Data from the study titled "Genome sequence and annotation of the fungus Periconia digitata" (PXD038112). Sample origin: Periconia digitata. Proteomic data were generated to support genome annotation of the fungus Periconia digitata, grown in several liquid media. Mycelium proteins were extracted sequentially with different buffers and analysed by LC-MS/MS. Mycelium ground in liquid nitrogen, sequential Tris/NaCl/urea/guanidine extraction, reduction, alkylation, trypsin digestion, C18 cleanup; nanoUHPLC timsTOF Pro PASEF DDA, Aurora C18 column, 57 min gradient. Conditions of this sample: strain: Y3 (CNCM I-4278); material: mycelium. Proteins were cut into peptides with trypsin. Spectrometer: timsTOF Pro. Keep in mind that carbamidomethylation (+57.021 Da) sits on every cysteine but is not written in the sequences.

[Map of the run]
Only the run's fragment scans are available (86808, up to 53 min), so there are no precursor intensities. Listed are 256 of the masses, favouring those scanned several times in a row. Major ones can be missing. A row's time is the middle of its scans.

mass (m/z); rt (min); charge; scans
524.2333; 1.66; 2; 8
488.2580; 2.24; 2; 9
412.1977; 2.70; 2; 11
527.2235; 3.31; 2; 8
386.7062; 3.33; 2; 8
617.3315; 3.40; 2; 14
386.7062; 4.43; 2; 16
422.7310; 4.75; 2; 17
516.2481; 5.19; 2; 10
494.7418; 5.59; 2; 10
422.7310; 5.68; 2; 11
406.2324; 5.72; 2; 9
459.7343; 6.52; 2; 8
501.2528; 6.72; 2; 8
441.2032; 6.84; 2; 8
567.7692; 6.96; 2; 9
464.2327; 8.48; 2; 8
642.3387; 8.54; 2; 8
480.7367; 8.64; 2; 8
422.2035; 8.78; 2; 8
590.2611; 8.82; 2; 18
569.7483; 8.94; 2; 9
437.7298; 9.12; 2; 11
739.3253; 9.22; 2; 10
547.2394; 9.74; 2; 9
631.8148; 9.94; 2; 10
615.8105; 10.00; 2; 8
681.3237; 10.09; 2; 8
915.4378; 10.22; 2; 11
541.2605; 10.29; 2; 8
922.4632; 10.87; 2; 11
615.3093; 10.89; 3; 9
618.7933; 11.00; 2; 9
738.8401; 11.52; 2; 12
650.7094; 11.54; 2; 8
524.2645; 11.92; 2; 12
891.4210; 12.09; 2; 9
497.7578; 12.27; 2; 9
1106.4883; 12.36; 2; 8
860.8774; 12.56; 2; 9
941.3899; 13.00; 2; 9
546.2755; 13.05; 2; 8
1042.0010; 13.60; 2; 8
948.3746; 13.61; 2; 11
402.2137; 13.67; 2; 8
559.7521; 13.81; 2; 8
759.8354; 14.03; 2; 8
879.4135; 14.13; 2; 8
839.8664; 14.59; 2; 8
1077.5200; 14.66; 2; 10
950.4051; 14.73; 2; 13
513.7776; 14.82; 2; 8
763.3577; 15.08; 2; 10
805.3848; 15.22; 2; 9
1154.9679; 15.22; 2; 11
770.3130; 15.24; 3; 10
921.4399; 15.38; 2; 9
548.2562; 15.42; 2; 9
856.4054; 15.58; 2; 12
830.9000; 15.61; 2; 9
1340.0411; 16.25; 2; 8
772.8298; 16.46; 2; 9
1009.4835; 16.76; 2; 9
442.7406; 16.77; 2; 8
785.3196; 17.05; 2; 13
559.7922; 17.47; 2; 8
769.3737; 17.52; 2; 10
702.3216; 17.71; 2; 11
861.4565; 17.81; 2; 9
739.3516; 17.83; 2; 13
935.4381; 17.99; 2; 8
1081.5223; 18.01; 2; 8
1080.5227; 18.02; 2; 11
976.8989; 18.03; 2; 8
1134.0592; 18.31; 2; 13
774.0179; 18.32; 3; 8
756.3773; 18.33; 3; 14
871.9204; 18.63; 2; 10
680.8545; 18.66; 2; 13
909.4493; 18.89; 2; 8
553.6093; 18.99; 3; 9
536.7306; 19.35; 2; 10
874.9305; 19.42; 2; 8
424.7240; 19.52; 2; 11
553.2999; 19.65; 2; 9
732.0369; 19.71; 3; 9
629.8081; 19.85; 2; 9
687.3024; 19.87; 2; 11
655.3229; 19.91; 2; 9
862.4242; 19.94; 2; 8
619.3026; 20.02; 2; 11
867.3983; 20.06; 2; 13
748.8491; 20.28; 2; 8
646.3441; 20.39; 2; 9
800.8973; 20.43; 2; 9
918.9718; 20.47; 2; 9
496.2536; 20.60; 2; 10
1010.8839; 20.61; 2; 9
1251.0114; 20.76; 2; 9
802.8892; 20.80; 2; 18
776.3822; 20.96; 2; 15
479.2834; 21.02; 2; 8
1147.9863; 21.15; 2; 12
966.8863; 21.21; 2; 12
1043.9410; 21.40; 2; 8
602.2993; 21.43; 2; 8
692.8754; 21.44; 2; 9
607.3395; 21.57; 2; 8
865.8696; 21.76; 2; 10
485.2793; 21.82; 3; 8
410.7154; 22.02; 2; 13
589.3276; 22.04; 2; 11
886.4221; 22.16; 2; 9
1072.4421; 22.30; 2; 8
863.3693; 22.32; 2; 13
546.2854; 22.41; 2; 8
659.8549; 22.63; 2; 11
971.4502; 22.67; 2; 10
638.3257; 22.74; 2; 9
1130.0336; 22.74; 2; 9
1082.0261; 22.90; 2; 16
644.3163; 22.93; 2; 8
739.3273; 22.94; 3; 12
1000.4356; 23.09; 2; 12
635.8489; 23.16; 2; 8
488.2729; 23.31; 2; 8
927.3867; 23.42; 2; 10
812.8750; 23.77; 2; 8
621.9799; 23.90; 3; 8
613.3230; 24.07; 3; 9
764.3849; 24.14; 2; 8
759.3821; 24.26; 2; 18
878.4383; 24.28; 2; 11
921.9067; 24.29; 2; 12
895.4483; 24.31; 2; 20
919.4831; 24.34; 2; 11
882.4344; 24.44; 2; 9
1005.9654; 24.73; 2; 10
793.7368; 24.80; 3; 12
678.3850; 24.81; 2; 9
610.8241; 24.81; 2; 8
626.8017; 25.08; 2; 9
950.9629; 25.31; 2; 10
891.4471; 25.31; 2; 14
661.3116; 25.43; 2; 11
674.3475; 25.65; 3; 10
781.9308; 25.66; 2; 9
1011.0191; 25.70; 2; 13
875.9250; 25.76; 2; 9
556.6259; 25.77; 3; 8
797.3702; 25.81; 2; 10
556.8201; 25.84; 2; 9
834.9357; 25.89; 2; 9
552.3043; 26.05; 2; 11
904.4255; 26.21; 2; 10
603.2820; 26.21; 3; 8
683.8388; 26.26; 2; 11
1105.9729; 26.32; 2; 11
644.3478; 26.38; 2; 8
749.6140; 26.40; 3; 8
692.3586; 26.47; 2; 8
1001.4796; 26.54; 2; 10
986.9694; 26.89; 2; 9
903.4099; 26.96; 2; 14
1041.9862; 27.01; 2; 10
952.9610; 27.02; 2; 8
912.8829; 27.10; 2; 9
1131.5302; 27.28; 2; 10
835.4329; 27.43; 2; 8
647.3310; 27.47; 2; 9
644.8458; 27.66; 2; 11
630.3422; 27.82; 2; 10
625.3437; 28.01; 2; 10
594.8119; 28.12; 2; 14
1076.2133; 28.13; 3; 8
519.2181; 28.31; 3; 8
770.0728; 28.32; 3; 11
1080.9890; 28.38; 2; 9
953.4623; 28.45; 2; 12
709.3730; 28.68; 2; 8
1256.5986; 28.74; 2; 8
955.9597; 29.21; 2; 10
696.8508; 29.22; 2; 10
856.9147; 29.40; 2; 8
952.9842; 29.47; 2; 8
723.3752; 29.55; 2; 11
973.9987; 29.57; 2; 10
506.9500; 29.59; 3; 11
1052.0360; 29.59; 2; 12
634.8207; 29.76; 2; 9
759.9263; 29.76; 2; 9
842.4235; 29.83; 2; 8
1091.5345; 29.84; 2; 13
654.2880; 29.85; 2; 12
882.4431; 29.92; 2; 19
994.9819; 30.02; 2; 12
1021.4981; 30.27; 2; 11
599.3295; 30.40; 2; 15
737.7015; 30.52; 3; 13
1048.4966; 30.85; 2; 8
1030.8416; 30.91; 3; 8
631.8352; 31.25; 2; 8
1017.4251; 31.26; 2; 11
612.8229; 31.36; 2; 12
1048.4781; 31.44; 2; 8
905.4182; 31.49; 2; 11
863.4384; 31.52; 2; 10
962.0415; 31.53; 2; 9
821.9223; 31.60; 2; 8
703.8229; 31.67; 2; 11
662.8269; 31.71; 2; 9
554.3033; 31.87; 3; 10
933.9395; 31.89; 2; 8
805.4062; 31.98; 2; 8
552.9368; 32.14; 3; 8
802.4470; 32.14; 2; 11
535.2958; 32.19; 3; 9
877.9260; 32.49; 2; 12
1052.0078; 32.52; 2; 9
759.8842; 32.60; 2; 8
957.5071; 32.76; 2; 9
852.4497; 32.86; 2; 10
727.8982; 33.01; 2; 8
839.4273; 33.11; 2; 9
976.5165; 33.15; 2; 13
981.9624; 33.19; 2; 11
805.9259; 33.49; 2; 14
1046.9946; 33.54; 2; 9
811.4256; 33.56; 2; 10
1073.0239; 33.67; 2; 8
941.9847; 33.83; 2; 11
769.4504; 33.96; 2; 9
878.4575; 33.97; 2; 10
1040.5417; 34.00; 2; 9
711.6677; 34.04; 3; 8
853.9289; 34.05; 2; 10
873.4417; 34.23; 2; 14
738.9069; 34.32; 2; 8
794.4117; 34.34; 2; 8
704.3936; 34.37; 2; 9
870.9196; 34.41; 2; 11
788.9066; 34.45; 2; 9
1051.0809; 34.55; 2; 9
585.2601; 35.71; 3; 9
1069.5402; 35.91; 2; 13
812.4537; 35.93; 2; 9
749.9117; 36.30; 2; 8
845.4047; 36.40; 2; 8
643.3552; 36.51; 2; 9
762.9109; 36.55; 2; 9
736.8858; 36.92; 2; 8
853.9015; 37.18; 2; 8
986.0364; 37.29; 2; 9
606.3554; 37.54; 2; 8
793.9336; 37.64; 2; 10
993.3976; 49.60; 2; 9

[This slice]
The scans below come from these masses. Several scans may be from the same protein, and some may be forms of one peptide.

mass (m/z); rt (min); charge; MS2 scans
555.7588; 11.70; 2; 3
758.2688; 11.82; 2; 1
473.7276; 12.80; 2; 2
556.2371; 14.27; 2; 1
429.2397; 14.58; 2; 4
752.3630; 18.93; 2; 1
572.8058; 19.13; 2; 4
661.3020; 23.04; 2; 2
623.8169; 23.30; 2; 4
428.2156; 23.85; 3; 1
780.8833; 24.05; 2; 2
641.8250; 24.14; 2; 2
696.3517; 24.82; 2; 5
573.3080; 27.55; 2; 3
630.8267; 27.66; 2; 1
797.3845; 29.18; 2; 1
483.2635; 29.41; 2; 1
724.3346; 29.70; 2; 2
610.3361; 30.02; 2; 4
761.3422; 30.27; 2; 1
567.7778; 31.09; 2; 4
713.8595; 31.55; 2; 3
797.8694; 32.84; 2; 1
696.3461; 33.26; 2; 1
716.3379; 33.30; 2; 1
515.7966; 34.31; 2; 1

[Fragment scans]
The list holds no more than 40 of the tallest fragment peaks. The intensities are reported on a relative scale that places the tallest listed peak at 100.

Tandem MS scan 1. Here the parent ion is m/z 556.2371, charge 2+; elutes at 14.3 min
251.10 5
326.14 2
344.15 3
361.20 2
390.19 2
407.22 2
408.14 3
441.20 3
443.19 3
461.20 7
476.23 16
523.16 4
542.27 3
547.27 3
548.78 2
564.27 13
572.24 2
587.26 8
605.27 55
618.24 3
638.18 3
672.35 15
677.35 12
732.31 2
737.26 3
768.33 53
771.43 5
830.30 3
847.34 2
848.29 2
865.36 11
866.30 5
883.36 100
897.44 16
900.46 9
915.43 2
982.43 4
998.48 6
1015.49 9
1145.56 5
Annotation: 361.20 is y3 +DVK | 476.23 is y4 +D | 605.27 is y5 +E | 768.33 is y6 +Y | 883.36 is y7 +D | 982.43 is y8 +V | 344.15 is b3 +EVD | 866.30 is b7 | 587.26 is y5-H2O | 865.36 is y7-H2O | 618.24 is b5-H2O | 848.29 is b7-H2O | 408.14 is internal DYE | 523.16 is internal DYED
Top candidate: EVDYEDDVK, confident, 99%

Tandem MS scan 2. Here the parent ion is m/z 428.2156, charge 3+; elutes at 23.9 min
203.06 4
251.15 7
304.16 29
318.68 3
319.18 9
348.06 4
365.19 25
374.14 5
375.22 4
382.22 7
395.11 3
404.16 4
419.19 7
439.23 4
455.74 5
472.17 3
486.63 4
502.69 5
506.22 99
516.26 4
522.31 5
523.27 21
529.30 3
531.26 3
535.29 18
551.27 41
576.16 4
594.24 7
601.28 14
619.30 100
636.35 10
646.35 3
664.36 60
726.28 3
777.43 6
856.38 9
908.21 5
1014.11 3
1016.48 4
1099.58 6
Annotation: 304.16 is y2 +ER | 419.19 is y3 +D | 506.22 is y4 +S | 619.30 is y5 +L | 251.15 is b2 +LH | 365.19 is b3 +N | 551.27 is b4 +W | 664.36 is b5 +L | 777.43 is b6 +L | 646.35 is b5-H2O | 523.27 is a4 | 636.35 is a5
Top candidate: LHNWLLSDER, confident, 99%

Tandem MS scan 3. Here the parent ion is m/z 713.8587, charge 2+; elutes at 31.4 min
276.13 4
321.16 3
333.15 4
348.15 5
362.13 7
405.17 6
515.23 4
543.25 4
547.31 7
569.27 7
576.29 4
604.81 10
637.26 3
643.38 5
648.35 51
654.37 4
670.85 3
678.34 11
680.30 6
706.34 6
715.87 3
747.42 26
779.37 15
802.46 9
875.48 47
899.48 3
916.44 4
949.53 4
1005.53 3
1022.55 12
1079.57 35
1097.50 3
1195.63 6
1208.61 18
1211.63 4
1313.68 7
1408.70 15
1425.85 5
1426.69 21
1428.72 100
Annotation: 547.31 is y5 | 648.35 is y6 +T | 747.42 is y7 +V | 875.48 is y8 +Q | 1022.55 is y9 +F | 1079.57 is y10 +G | 1208.61 is y11 +E | 604.81 is y11^2 | 678.34 is y12^2 +F | 348.15 is b3 +AFE | 405.17 is b4 +G | 680.30 is b6 +FQ | 779.37 is b7 +V | 1005.53 is y9-NH3 | 333.15 is internal GFQ
Top candidate: AFEGFQVTSELAK, confident, 99%

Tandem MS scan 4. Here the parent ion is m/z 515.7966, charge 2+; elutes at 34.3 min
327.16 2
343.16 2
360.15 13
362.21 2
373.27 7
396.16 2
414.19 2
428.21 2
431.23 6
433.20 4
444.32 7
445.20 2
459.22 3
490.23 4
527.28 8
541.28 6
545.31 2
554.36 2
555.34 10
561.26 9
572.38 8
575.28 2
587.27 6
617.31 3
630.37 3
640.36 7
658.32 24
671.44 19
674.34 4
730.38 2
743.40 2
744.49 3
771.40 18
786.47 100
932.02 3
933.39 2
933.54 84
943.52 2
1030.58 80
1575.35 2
Annotation: 444.32 is y4 | 572.38 is y5 +Q | 671.44 is y6 +V | 786.47 is y7 +D | 933.54 is y8 +F | 360.15 is b3 +PFD | 459.22 is b4 +V | 587.27 is b5 +Q | 658.32 is b6 +A | 771.40 is b7 +L | 555.34 is y5-NH3 | 431.23 is a4 | 1030.58 is parent | 343.16 is internal DVQ | 414.19 is internal DVQA | 490.23 is internal FDVQ
Top candidate: PFDVQALLK, confident, 99%

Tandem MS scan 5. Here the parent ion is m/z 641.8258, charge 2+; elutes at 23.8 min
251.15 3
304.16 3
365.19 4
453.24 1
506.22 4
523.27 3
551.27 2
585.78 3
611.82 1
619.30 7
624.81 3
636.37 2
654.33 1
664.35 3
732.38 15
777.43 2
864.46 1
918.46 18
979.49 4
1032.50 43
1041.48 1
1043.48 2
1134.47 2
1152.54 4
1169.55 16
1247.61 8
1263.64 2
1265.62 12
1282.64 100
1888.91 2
Same neutral mass as scan 2, at another charge and at about the same time. The peaks in common include that scan's b2, b3, b4, b5, b6, y2, y4 and y5.
Annotation: 304.16 is y2 +ER | 506.22 is y4 +SD | 619.30 is y5 +L | 732.38 is y6 +L | 918.46 is y7 +W | 1032.50 is y8 +N | 1169.55 is y9 +H | 251.15 is b2 +LH | 365.19 is b3 +N | 551.27 is b4 +W | 664.35 is b5 +L | 777.43 is b6 +L | 864.46 is b7 +S | 979.49 is b8 +D | 1152.54 is y9-NH3 | 523.27 is a4 | 1282.64 is parent
Top candidate: LHNWLLSDER, confident, 99%

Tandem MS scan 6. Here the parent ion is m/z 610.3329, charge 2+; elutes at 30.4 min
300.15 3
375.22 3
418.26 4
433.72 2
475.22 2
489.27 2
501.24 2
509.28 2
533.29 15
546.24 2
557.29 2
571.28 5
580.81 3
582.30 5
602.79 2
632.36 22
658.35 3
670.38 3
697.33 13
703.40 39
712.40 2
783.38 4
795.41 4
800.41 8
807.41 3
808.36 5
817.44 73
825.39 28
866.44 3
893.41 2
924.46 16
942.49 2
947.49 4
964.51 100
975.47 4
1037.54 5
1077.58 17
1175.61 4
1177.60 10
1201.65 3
Annotation: 418.26 is y4 | 533.29 is y5 +D | 632.36 is y6 +V | 703.40 is y7 +A | 817.44 is y8 +N | 964.51 is y9 +F | 1077.58 is y10 +I | 800.41 is y8-NH3 | 947.49 is y9-NH3 | 571.28 is b6-NH3
Top candidate: AAIFNAVDASLK, confident, 99%

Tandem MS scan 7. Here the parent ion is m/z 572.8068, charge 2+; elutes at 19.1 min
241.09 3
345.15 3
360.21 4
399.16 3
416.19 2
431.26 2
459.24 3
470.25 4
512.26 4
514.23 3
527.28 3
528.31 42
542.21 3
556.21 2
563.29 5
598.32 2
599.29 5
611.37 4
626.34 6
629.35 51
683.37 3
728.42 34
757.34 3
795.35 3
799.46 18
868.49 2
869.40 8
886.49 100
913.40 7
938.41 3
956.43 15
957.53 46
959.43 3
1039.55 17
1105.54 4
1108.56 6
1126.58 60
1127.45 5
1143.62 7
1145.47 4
Annotation: none made
Top candidate: unknown

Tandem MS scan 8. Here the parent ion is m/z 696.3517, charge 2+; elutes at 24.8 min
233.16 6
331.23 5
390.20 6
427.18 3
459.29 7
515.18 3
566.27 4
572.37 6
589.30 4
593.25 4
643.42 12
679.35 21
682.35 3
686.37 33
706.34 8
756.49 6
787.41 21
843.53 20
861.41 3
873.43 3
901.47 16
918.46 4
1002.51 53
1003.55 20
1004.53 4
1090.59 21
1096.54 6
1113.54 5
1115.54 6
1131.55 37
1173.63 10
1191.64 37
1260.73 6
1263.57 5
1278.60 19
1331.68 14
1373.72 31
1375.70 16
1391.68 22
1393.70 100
Annotation: 331.23 is y3 +AIK | 686.37 is y6 +PEE | 787.41 is y7 +T | 901.47 is y8 +N | 1002.51 is y9 +T | 1131.55 is y10 +E | 1278.60 is y11 +F | 390.20 is b3 +LFE | 706.34 is b6 +TNT | 1113.54 is y10-H2O | 233.16 is a2
Top candidate: LFETNTPEEAIK, confident, 99%

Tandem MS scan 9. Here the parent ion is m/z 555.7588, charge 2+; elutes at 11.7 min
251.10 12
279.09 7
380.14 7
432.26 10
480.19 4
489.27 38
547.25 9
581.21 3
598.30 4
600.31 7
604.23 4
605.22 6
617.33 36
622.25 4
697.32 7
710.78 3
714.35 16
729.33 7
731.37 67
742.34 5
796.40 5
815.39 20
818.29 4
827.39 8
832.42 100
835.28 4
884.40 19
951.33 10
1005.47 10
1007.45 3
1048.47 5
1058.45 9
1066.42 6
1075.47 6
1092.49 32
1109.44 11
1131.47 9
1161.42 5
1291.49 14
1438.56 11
Annotation: 432.26 is y4 | 489.27 is y5 +G | 617.33 is y6 +Q | 731.37 is y7 +N | 832.42 is y8 +T | 279.09 is b2 +DY | 380.14 is b3 +T | 622.25 is b5 +NQ | 600.31 is y6-NH3 | 714.35 is y7-NH3 | 815.39 is y8-NH3 | 604.23 is b5-H2O | 605.22 is b5-NH3 | 251.10 is a2 | 547.25 is parent-NH3^2
Top candidate: DYTNQGGLSR, confident, 99%

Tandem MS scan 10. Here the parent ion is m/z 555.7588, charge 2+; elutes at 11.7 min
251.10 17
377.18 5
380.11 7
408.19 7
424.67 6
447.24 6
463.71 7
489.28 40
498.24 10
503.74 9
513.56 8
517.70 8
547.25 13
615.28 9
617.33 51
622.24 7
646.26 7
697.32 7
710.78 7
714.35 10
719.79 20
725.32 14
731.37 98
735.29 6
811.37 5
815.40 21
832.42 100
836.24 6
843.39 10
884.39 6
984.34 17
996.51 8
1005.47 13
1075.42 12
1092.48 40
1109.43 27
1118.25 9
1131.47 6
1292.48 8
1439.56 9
Same precursor as scan 9 and at about the same time. Recurring here: that scan's b5, y5, y6, y7 and y8.
Annotation: 489.28 is y5 | 617.33 is y6 +Q | 731.37 is y7 +N | 832.42 is y8 +T | 498.24 is y9^2 +Y | 622.24 is b5 | 714.35 is y7-NH3 | 815.40 is y8-NH3 | 251.10 is a2 | 547.25 is parent-NH3^2
Top candidate: DYTNQGGLSR, confident, 99%

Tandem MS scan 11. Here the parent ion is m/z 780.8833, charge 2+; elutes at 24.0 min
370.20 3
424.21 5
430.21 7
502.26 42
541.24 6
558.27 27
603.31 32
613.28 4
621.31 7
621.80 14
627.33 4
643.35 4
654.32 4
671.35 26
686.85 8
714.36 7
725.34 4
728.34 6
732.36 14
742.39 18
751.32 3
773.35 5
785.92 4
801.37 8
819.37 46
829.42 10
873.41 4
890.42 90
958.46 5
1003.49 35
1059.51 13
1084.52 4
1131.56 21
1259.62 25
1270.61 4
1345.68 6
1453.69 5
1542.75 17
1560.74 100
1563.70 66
Annotation: 502.26 is y5 | 603.31 is y6 +T | 732.36 is y7 +E | 819.37 is y8 +S | 890.42 is y9 +A | 1003.49 is y10 +I | 1131.56 is y11 +Q | 1259.62 is y12 +Q | 686.85 is y13^2 +I | 430.21 is b4 | 558.27 is b5 +Q | 671.35 is b6 +I | 742.39 is b7 +A | 829.42 is b8 +S | 958.46 is b9 +E | 1059.51 is b10 +T | 1270.61 is b12 +PN | 801.37 is y8-H2O | 621.31 is y12-H2O^2 | 621.80 is y12-NH3^2 | 541.24 is b5-NH3 | 654.32 is b6-NH3 | 643.35 is a6
Top candidate: GMIQQIASETPNSGK, confident, 99%

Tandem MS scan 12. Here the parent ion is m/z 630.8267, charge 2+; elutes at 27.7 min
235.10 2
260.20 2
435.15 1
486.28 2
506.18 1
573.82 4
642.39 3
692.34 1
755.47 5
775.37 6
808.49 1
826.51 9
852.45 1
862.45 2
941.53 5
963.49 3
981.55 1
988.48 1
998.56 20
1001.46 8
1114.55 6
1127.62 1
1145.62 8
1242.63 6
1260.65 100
Annotation: 260.20 is y2 +LK | 486.28 is y4 +PE | 642.39 is y5 +R | 755.47 is y6 +L | 826.51 is y7 +A | 941.53 is y8 +D | 998.56 is y9 +G | 1145.62 is y10 +F | 435.15 is b4 | 506.18 is b5 +A | 775.37 is b7 +LR | 1001.46 is b9 +PE | 1114.55 is b10 +L | 808.49 is y7-H2O | 1127.62 is y10-H2O | 235.10 is a2 | 1260.65 is parent
Top candidate: DFGDALRPELK, confident, 99%

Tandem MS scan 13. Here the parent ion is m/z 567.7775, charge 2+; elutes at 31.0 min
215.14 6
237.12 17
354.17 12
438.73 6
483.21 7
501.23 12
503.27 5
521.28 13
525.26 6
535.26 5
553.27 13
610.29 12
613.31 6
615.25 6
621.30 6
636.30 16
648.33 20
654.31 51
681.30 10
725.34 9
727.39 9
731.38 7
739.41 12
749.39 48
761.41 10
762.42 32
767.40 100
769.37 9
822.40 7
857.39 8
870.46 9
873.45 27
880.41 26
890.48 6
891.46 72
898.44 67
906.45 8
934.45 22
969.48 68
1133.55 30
Annotation: 237.12 is y2 +AF | 934.45 is y8 | 553.27 is b5 | 654.31 is b6 +T | 767.40 is b7 +L | 898.44 is b8 +M | 969.48 is b9 +A | 535.26 is b5-H2O | 636.30 is b6-H2O | 749.39 is b7-H2O | 739.41 is a7 | 215.14 is internal TL
Top candidate: SLNTHTLMAF, confident, 99%

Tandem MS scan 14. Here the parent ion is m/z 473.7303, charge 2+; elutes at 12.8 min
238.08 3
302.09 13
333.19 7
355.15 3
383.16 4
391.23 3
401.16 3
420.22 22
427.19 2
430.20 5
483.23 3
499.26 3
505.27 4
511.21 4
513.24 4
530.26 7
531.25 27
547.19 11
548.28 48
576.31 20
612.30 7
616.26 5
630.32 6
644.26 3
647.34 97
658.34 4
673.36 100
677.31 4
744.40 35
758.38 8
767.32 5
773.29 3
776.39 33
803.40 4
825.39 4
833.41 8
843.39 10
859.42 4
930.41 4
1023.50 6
Annotation: 391.23 is y3 +FPK | 505.27 is y4 +N | 576.31 is y5 +A | 673.36 is y6 +P | 744.40 is y7 +A | 859.42 is y8 +D | 355.15 is internal DAPA
Top candidate: SDAPANFPK, confident, 99%
Probable second peptide in the scan: DGEVQSWK/2 at m/z 474.72, with 302.09 is b3 | 333.19 is y2 | 420.22 is y3 | 548.28 is y4 | 647.34 is y5 | 776.39 is y6 | 833.41 is y7

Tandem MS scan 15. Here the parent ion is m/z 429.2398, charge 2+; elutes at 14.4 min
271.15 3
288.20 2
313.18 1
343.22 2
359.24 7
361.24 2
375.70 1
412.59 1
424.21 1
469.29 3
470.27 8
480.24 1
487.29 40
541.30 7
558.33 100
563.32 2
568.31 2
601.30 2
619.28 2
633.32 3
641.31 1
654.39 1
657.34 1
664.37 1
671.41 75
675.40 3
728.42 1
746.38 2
Annotation: 288.20 is y2 +LR | 359.24 is y3 +A | 487.29 is y4 +Q | 558.33 is y5 +A | 671.41 is y6 +L | 469.29 is y4-H2O | 470.27 is y4-NH3 | 541.30 is y5-NH3 | 313.18 is internal LAQ
Top candidate: GELAQALR, probable, 95%

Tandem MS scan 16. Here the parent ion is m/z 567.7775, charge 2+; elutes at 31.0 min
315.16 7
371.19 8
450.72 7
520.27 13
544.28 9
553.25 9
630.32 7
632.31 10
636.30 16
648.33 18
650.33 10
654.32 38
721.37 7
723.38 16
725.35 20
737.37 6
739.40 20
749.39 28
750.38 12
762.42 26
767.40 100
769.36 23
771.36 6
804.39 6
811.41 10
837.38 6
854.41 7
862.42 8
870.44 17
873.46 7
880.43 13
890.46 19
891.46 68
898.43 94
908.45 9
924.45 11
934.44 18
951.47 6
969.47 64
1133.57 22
The same precursor as scan 13 and at about the same time. The peaks in common include scan 13's b6, b7, b8, b9 and y8.
Annotation: 934.44 is y8 | 315.16 is b3 +SLN | 654.32 is b6 +THT | 767.40 is b7 +L | 898.43 is b8 +M | 969.47 is b9 +A | 636.30 is b6-H2O | 749.39 is b7-H2O | 880.43 is b8-H2O | 951.47 is b9-H2O | 739.40 is a7 | 870.44 is a8
Top candidate: SLNTHTLMAF, confident, 99%

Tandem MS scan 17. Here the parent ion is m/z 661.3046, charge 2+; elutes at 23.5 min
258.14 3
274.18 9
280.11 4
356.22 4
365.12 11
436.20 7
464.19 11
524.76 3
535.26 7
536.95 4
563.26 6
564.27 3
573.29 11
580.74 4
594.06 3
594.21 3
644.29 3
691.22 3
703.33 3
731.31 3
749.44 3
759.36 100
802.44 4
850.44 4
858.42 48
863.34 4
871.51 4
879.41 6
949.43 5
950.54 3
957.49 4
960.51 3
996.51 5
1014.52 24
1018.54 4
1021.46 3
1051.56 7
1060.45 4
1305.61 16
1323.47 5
Annotation: 274.18 is y2 +VR | 573.29 is y5 +SPD | 759.36 is y7 +GE | 858.42 is y8 +V | 957.49 is y9 +V | 1014.52 is y10 +G | 365.12 is b3 +CFG | 464.19 is b4 +V | 563.26 is b5 +V | 996.51 is y10-H2O | 731.31 is b7-H2O | 436.20 is a4 | 535.26 is a5
Top candidate: CFGVVGESPDVR, confident, 99%

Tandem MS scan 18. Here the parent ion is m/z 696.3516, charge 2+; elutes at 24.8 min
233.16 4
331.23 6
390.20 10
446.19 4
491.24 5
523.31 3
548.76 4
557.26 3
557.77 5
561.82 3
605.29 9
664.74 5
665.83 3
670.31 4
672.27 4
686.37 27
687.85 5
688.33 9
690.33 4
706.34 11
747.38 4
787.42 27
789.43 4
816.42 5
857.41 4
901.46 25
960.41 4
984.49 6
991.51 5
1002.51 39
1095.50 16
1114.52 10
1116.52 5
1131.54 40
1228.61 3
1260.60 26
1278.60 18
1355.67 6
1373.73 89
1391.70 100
Same precursor as scan 8 and at about the same time. Recurring here: that scan's b6, y3, y6, y7, y8, y9, y10 and y11.
Annotation: 331.23 is y3 +AIK | 686.37 is y6 +PEE | 787.42 is y7 +T | 901.46 is y8 +N | 1002.51 is y9 +T | 1131.54 is y10 +E | 1278.60 is y11 +F | 390.20 is b3 +LFE | 491.24 is b4 +T | 605.29 is b5 +N | 706.34 is b6 +T | 984.49 is y9-H2O | 557.26 is y10-H2O^2 | 557.77 is y10-NH3^2 | 1260.60 is y11-H2O | 688.33 is b6-H2O | 1114.52 is b10-H2O | 233.16 is a2 | 687.85 is parent-NH3^2 | 1391.70 is parent | 446.19 is internal ETNT
Top candidate: LFETNTPEEAIK, confident, 99%

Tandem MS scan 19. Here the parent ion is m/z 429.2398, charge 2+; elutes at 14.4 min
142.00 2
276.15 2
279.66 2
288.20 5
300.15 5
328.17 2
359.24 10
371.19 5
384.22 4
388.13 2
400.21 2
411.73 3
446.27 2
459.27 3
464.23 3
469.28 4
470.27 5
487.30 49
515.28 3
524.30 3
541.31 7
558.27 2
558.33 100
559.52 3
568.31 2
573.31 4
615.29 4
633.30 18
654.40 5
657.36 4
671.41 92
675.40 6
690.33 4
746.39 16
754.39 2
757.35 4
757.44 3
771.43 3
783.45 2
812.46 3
Same precursor as scan 15 and at about the same time. The peaks in common include scan 15's y2, y3, y4, y5 and y6.
Annotation: 288.20 is y2 +LR | 359.24 is y3 +A | 487.30 is y4 +Q | 558.33 is y5 +A | 671.41 is y6 +L | 300.15 is b3 +GEL | 371.19 is b4 +A | 470.27 is y4-NH3 | 541.31 is y5-NH3 | 654.40 is y6-NH3 | 384.22 is internal LAQA
Top candidate: GELAQALR, probable, 90%

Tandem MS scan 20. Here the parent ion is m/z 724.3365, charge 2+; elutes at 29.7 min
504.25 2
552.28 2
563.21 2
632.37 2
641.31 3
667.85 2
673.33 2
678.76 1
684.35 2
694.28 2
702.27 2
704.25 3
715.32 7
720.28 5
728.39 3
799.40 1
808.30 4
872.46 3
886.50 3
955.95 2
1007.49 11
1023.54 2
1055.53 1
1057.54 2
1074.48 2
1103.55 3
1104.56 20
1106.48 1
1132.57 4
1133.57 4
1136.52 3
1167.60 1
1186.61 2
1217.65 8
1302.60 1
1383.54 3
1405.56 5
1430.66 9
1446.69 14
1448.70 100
Annotation: 720.28 is y6 | 728.39 is b8 | 1167.60 is b12 | 702.27 is y6-H2O
Top candidate: LGTAQGLSPLNDDM[+15.9949], possible, 60%; or none of these, possible, 40%

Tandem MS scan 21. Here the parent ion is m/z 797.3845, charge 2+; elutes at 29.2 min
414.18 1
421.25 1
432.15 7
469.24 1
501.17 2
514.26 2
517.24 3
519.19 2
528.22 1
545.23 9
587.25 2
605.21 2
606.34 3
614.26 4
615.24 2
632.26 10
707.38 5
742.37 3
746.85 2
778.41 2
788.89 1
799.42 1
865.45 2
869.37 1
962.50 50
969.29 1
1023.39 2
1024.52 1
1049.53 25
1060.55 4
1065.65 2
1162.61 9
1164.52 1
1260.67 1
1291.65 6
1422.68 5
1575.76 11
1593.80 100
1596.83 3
Annotation: 421.25 is y3 +FVR | 606.34 is y5 +AN | 707.38 is y6 +T | 778.41 is y7 +A | 865.45 is y8 +S | 962.50 is y9 +P | 1049.53 is y10 +S | 1162.61 is y11 +L | 1291.65 is y12 +E | 1422.68 is y13 +M | 432.15 is b4 | 545.23 is b5 +L | 632.26 is b6 +S | 614.26 is b6-H2O | 615.24 is b6-NH3 | 869.37 is b9-H2O | 517.24 is a5
Top candidate: NGMELSPSATANFVR, confident, 99%

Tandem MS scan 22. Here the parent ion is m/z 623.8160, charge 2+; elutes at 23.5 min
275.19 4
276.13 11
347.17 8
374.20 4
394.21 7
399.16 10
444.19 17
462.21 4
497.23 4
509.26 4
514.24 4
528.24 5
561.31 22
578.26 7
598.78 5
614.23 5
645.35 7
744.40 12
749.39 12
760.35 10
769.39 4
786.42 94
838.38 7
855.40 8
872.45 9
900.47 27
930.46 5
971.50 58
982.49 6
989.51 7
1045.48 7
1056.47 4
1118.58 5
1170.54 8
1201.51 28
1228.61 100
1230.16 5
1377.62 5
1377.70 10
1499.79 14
Annotation: 561.31 is y4 | 786.42 is y6 +PQ | 900.47 is y7 +N | 971.50 is y8 +A | 1118.58 is y9 +F | 276.13 is b2 +QF | 347.17 is b3 +A | 769.39 is y6-NH3 | 444.19 is b4-NH3
Top candidate: QFANPQWTVR, confident, 99%

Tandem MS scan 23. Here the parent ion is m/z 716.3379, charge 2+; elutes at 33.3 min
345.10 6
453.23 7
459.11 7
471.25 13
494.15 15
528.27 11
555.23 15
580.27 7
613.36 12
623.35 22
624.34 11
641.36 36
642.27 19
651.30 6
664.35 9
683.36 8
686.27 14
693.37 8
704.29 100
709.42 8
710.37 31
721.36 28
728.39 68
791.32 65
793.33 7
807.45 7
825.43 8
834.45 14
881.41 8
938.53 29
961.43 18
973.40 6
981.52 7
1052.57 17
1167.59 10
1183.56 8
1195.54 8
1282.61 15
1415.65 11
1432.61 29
Annotation: 494.15 is y4 | 704.29 is y6 +PL | 791.32 is y7 +S | 961.43 is y9 +GL | 471.25 is b5 | 528.27 is b6 +G | 641.36 is b7 +L | 728.39 is b8 +S | 825.43 is b9 +P | 938.53 is b10 +L | 1052.57 is b11 +N | 1167.59 is b12 +D | 1282.61 is b13 +D | 686.27 is y6-H2O | 623.35 is b7-H2O | 624.34 is b7-NH3 | 710.37 is b8-H2O | 613.36 is a7 | 345.10 is internal NDD | 555.23 is internal PLNDD
Top candidate: LGTAQGLSPLNDDM, confident, 99%

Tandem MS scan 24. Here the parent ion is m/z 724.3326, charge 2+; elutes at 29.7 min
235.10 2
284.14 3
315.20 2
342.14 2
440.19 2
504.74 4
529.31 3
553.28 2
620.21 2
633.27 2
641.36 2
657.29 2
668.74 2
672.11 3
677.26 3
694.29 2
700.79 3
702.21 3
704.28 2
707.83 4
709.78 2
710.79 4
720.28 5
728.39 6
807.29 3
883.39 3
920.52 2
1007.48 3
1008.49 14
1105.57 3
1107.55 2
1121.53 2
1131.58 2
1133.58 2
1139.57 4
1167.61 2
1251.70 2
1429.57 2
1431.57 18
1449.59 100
Against scan 23, this peptide measures about 15.99 Da heavier. The peaks in common include scan 23's b7, b8 and b12. Shifted by that mass: that scan's y6 to 720.28.
Annotation: 720.28 is y6 | 641.36 is b7 | 728.39 is b8 +S | 1167.61 is b12 | 920.52 is b10-H2O
Top candidate: LGTAQGLSPLNDDM[+15.9949], possible, 60%; or none of these, possible, 40%

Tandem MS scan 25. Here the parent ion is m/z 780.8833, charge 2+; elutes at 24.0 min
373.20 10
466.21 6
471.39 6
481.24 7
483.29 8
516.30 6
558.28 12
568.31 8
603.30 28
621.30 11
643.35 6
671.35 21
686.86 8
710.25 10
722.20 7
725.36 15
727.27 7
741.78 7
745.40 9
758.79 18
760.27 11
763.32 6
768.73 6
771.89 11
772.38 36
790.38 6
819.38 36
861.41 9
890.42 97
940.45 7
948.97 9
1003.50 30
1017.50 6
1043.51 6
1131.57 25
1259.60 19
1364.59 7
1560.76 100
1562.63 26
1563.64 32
The same precursor as scan 11 and at about the same time. Shared peaks include scan 11's b6, y6, y8, y9, y10, y11, y12 and y13^2.
Annotation: 603.30 is y6 | 819.38 is y8 +SE | 890.42 is y9 +A | 1003.50 is y10 +I | 1131.57 is y11 +Q | 1259.60 is y12 +Q | 686.86 is y13^2 +I | 558.28 is b5 | 671.35 is b6 +I | 621.30 is y12-H2O^2 | 725.36 is b7-NH3 | 940.45 is b9-H2O | 771.89 is parent-H2O^2 | 772.38 is parent-NH3^2 | 1560.76 is parent | 483.29 is internal IQQI
Top candidate: GMIQQIASETPNSGK, confident, 99%

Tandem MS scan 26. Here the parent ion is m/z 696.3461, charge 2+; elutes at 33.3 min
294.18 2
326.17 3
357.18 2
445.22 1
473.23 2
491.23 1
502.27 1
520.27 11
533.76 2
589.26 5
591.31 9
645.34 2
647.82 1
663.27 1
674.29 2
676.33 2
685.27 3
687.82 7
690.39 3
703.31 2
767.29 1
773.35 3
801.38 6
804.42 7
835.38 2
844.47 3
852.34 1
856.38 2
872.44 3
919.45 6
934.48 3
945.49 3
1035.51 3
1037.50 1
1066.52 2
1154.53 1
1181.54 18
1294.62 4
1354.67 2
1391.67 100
Annotation: 294.18 is y2 +FK | 520.27 is y4 +PE | 591.31 is y5 +A | 690.39 is y6 +V | 804.42 is y7 +N | 919.45 is y8 +D | 1066.52 is y9 +F | 533.76 is y9^2 | 1181.54 is y10 +D | 1294.62 is y11 +L | 647.82 is y11^2 | 326.17 is b3 +PLD | 801.38 is b7 | 685.27 is b6-NH3 | 687.82 is parent-NH3^2 | 1391.67 is parent
Top candidate: PLDFDNVAPEFK, confident, 99%

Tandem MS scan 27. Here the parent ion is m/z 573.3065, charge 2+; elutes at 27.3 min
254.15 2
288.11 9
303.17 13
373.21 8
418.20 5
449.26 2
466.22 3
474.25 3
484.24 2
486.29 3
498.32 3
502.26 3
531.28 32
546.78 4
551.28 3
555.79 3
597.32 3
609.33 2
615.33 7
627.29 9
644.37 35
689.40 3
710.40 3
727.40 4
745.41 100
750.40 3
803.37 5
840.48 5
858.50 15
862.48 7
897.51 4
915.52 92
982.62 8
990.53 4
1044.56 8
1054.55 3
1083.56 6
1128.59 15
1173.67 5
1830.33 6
Annotation: 303.17 is y2 +QR | 418.20 is y3 +D | 531.28 is y4 +L | 644.37 is y5 +L | 745.41 is y6 +T | 373.21 is y6^2 | 858.50 is y7 +L | 915.52 is y8 +G | 1044.56 is y9 +E | 288.11 is b3 +TEG | 615.33 is b6 +LTL | 727.40 is y6-H2O | 840.48 is y7-H2O | 897.51 is y8-H2O | 449.26 is y8-H2O^2 | 484.24 is b5-H2O | 597.32 is b6-H2O | 710.40 is b7-H2O
Top candidate: TEGLTLLDQR, confident, 99%

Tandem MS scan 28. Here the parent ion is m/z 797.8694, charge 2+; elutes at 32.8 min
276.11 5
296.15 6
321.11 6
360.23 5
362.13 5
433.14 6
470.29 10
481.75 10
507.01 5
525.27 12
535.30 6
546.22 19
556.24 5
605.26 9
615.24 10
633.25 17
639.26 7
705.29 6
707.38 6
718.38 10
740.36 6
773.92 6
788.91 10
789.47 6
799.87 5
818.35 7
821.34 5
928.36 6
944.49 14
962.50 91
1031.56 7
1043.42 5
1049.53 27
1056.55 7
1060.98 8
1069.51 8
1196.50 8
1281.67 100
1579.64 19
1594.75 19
Against scan 21, the neutral mass is about 0.97 Da heavier. Shared peaks include scan 21's y6, y9 and y10.
Annotation: 535.30 is y4 | 707.38 is y6 +TA | 962.50 is y9 +PSA | 481.75 is y9^2 | 1049.53 is y10 +S | 525.27 is y10^2 | 740.36 is y14^2 | 433.14 is b4 | 546.22 is b5 +L | 633.25 is b6 +S | 944.49 is y9-H2O | 615.24 is b6-H2O | 1043.42 is b11-NH3 | 276.11 is a3 | 605.26 is a6 | 1594.75 is parent
Top candidate: N[+0.9840]GMELSPSATANFVR, probable, 90%

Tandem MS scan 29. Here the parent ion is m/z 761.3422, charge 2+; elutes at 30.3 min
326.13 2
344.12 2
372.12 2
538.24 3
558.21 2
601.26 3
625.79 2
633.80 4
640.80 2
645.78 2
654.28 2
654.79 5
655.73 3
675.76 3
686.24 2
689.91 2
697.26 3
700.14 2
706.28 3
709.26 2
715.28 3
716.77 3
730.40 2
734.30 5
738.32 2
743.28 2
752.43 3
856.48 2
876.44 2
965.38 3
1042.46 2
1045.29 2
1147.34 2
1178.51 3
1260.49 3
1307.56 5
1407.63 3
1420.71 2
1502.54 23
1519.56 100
Annotation: 965.38 is b8 | 1307.56 is b11 +KVD | 654.28 is b11^2 | 326.13 is b3-H2O | 645.78 is b11-NH3^2
Top candidate: EVDYEDDVKVDVP, unlikely, 35%; or none of these, likely, 65%

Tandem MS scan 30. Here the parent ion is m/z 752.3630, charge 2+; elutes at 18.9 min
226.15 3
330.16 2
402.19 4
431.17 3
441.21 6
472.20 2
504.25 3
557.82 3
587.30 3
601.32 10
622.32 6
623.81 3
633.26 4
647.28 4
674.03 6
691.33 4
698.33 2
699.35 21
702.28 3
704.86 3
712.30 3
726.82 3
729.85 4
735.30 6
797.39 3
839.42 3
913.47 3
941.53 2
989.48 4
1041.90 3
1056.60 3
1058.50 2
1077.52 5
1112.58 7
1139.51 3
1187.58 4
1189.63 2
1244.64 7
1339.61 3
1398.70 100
Annotation: none made
Top candidate: none found

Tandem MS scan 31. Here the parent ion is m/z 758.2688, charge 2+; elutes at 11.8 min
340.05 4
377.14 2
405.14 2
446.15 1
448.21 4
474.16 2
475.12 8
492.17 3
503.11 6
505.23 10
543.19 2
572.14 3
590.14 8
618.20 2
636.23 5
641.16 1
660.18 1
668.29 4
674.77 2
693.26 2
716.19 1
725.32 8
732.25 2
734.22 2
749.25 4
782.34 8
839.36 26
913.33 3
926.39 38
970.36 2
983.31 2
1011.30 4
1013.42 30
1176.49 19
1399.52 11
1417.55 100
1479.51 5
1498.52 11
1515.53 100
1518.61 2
Annotation: none made
Top candidate: unassigned

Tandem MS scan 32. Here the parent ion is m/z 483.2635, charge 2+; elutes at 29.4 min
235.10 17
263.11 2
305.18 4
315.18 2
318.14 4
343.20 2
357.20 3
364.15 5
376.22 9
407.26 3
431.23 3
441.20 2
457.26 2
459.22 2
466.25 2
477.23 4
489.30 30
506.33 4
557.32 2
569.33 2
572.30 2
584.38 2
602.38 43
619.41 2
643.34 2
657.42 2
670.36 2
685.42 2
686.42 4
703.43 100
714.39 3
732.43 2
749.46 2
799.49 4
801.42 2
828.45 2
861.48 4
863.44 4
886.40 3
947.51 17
Annotation: 305.18 is y3 +ASK | 376.22 is y4 +A | 489.30 is y5 +I | 602.38 is y6 +L | 703.43 is y7 +T | 364.15 is b3 +DFT | 477.23 is b4 +L | 584.38 is y6-H2O | 685.42 is y7-H2O | 459.22 is b4-H2O | 572.30 is b5-H2O | 643.34 is b6-H2O | 714.39 is b7-H2O | 801.42 is b8-H2O | 235.10 is a2
Top candidate: DFTLIAASK, confident, 99%

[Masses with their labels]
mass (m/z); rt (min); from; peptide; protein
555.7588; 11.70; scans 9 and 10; DYTNQGGLSR; NADP-dependent oxidoreductase domain-containing protein (A0A9W4XFX1)
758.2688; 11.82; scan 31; unlabelled; -
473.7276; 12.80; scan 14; SDAPANFPK; ABC-type Fe3+ transport system (A0A9W4UN46)
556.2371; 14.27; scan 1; EVDYEDDVK; Proteasome subunit beta (A0A9W4XSC0)
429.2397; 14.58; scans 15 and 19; GELAQALR; Proteasome subunit beta (A0A9W4XSC0)
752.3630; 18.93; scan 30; unlabelled; -
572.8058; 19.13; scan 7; unlabelled; -
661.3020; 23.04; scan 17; CFGVVGESPDVR; NADP-dependent oxidoreductase domain-containing protein (A0A9W4XFX1)
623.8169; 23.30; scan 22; QFANPQWTVR; ABC-type Fe3+ transport system (A0A9W4UN46)
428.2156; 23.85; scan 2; LHNWLLSDER; ABC-type Fe3+ transport system (A0A9W4UN46)
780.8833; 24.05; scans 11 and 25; GMIQQIASETPNSGK; Ornithine carbamoyltransferase, mitochondrial (A0A9W4XP58)
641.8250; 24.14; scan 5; LHNWLLSDER; ABC-type Fe3+ transport system (A0A9W4UN46)
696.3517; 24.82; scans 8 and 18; LFETNTPEEAIK; Ornithine carbamoyltransferase, mitochondrial (A0A9W4XP58)
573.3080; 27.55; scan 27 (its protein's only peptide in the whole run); TEGLTLLDQR; Low temperature viability protein (A0A9W4UC69) (rests on one peptide)
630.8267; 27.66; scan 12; DFGDALRPELK; ABC-type Fe3+ transport system (A0A9W4UN46)
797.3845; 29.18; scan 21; NGMELSPSATANFVR; Proteasome subunit beta (A0A9W4XSC0)
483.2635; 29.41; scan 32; DFTLIAASK; Proteasome subunit beta (A0A9W4XSC0)
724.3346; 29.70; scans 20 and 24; LGTAQGLSPLNDDM[+15.9949] (uncertain); ABC-type Fe3+ transport system (A0A9W4UN46), if the peptide is right
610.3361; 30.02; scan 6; AAIFNAVDASLK; NADP-dependent oxidoreductase domain-containing protein (A0A9W4XFX1)
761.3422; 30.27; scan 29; EVDYEDDVKVDVP (only a guess); Proteasome subunit beta (A0A9W4XSC0), if the peptide is right
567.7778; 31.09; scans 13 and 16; SLNTHTLMAF; Proteasome subunit beta (A0A9W4XSC0)
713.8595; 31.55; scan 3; AFEGFQVTSELAK; Ornithine carbamoyltransferase, mitochondrial (A0A9W4XP58)
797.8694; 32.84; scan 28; N[+0.9840]GMELSPSATANFVR; Proteasome subunit beta (A0A9W4XSC0)
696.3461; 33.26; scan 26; PLDFDNVAPEFK; ABC-type Fe3+ transport system (A0A9W4UN46)
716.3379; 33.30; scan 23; LGTAQGLSPLNDDM; ABC-type Fe3+ transport system (A0A9W4UN46)
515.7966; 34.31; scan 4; PFDVQALLK; NADP-dependent oxidoreductase domain-containing protein (A0A9W4XFX1)

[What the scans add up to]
- Scans 1, 13, 15, 16, 19, 21, 28 and 32: 5 peptides of Proteasome subunit beta (PDIGIT_LOCUS14993, A0A9W4XSC0). These scans cover residues 150-158, 176-185, 210-232 and 330-338 of its 342 residues. Scan 29 may belong here too.
- Scans 2, 5, 12, 14, 22, 23 and 26: 6 peptides of ABC-type Fe3+ transport system (PDIGIT_LOCUS11482, A0A9W4UN46). These scans cover residues 152-163, 192-202, 307-335 and 368-381 of its 381 residues. Scans 20 and 24 may belong here too.
- Scans 3, 8, 11, 18 and 25: 3 peptides of Ornithine carbamoyltransferase, mitochondrial (PDIGIT_LOCUS11728, A0A9W4XP58). These scans cover residues 244-270 and 295-307 of its 366 residues.
- Scans 4, 6, 9, 10 and 17: 4 peptides of NADP-dependent oxidoreductase domain-containing protein (PDIGIT_LOCUS109, A0A9W4XFX1). These scans cover residues 2-10, 101-112 and 125-146 of its 353 residues.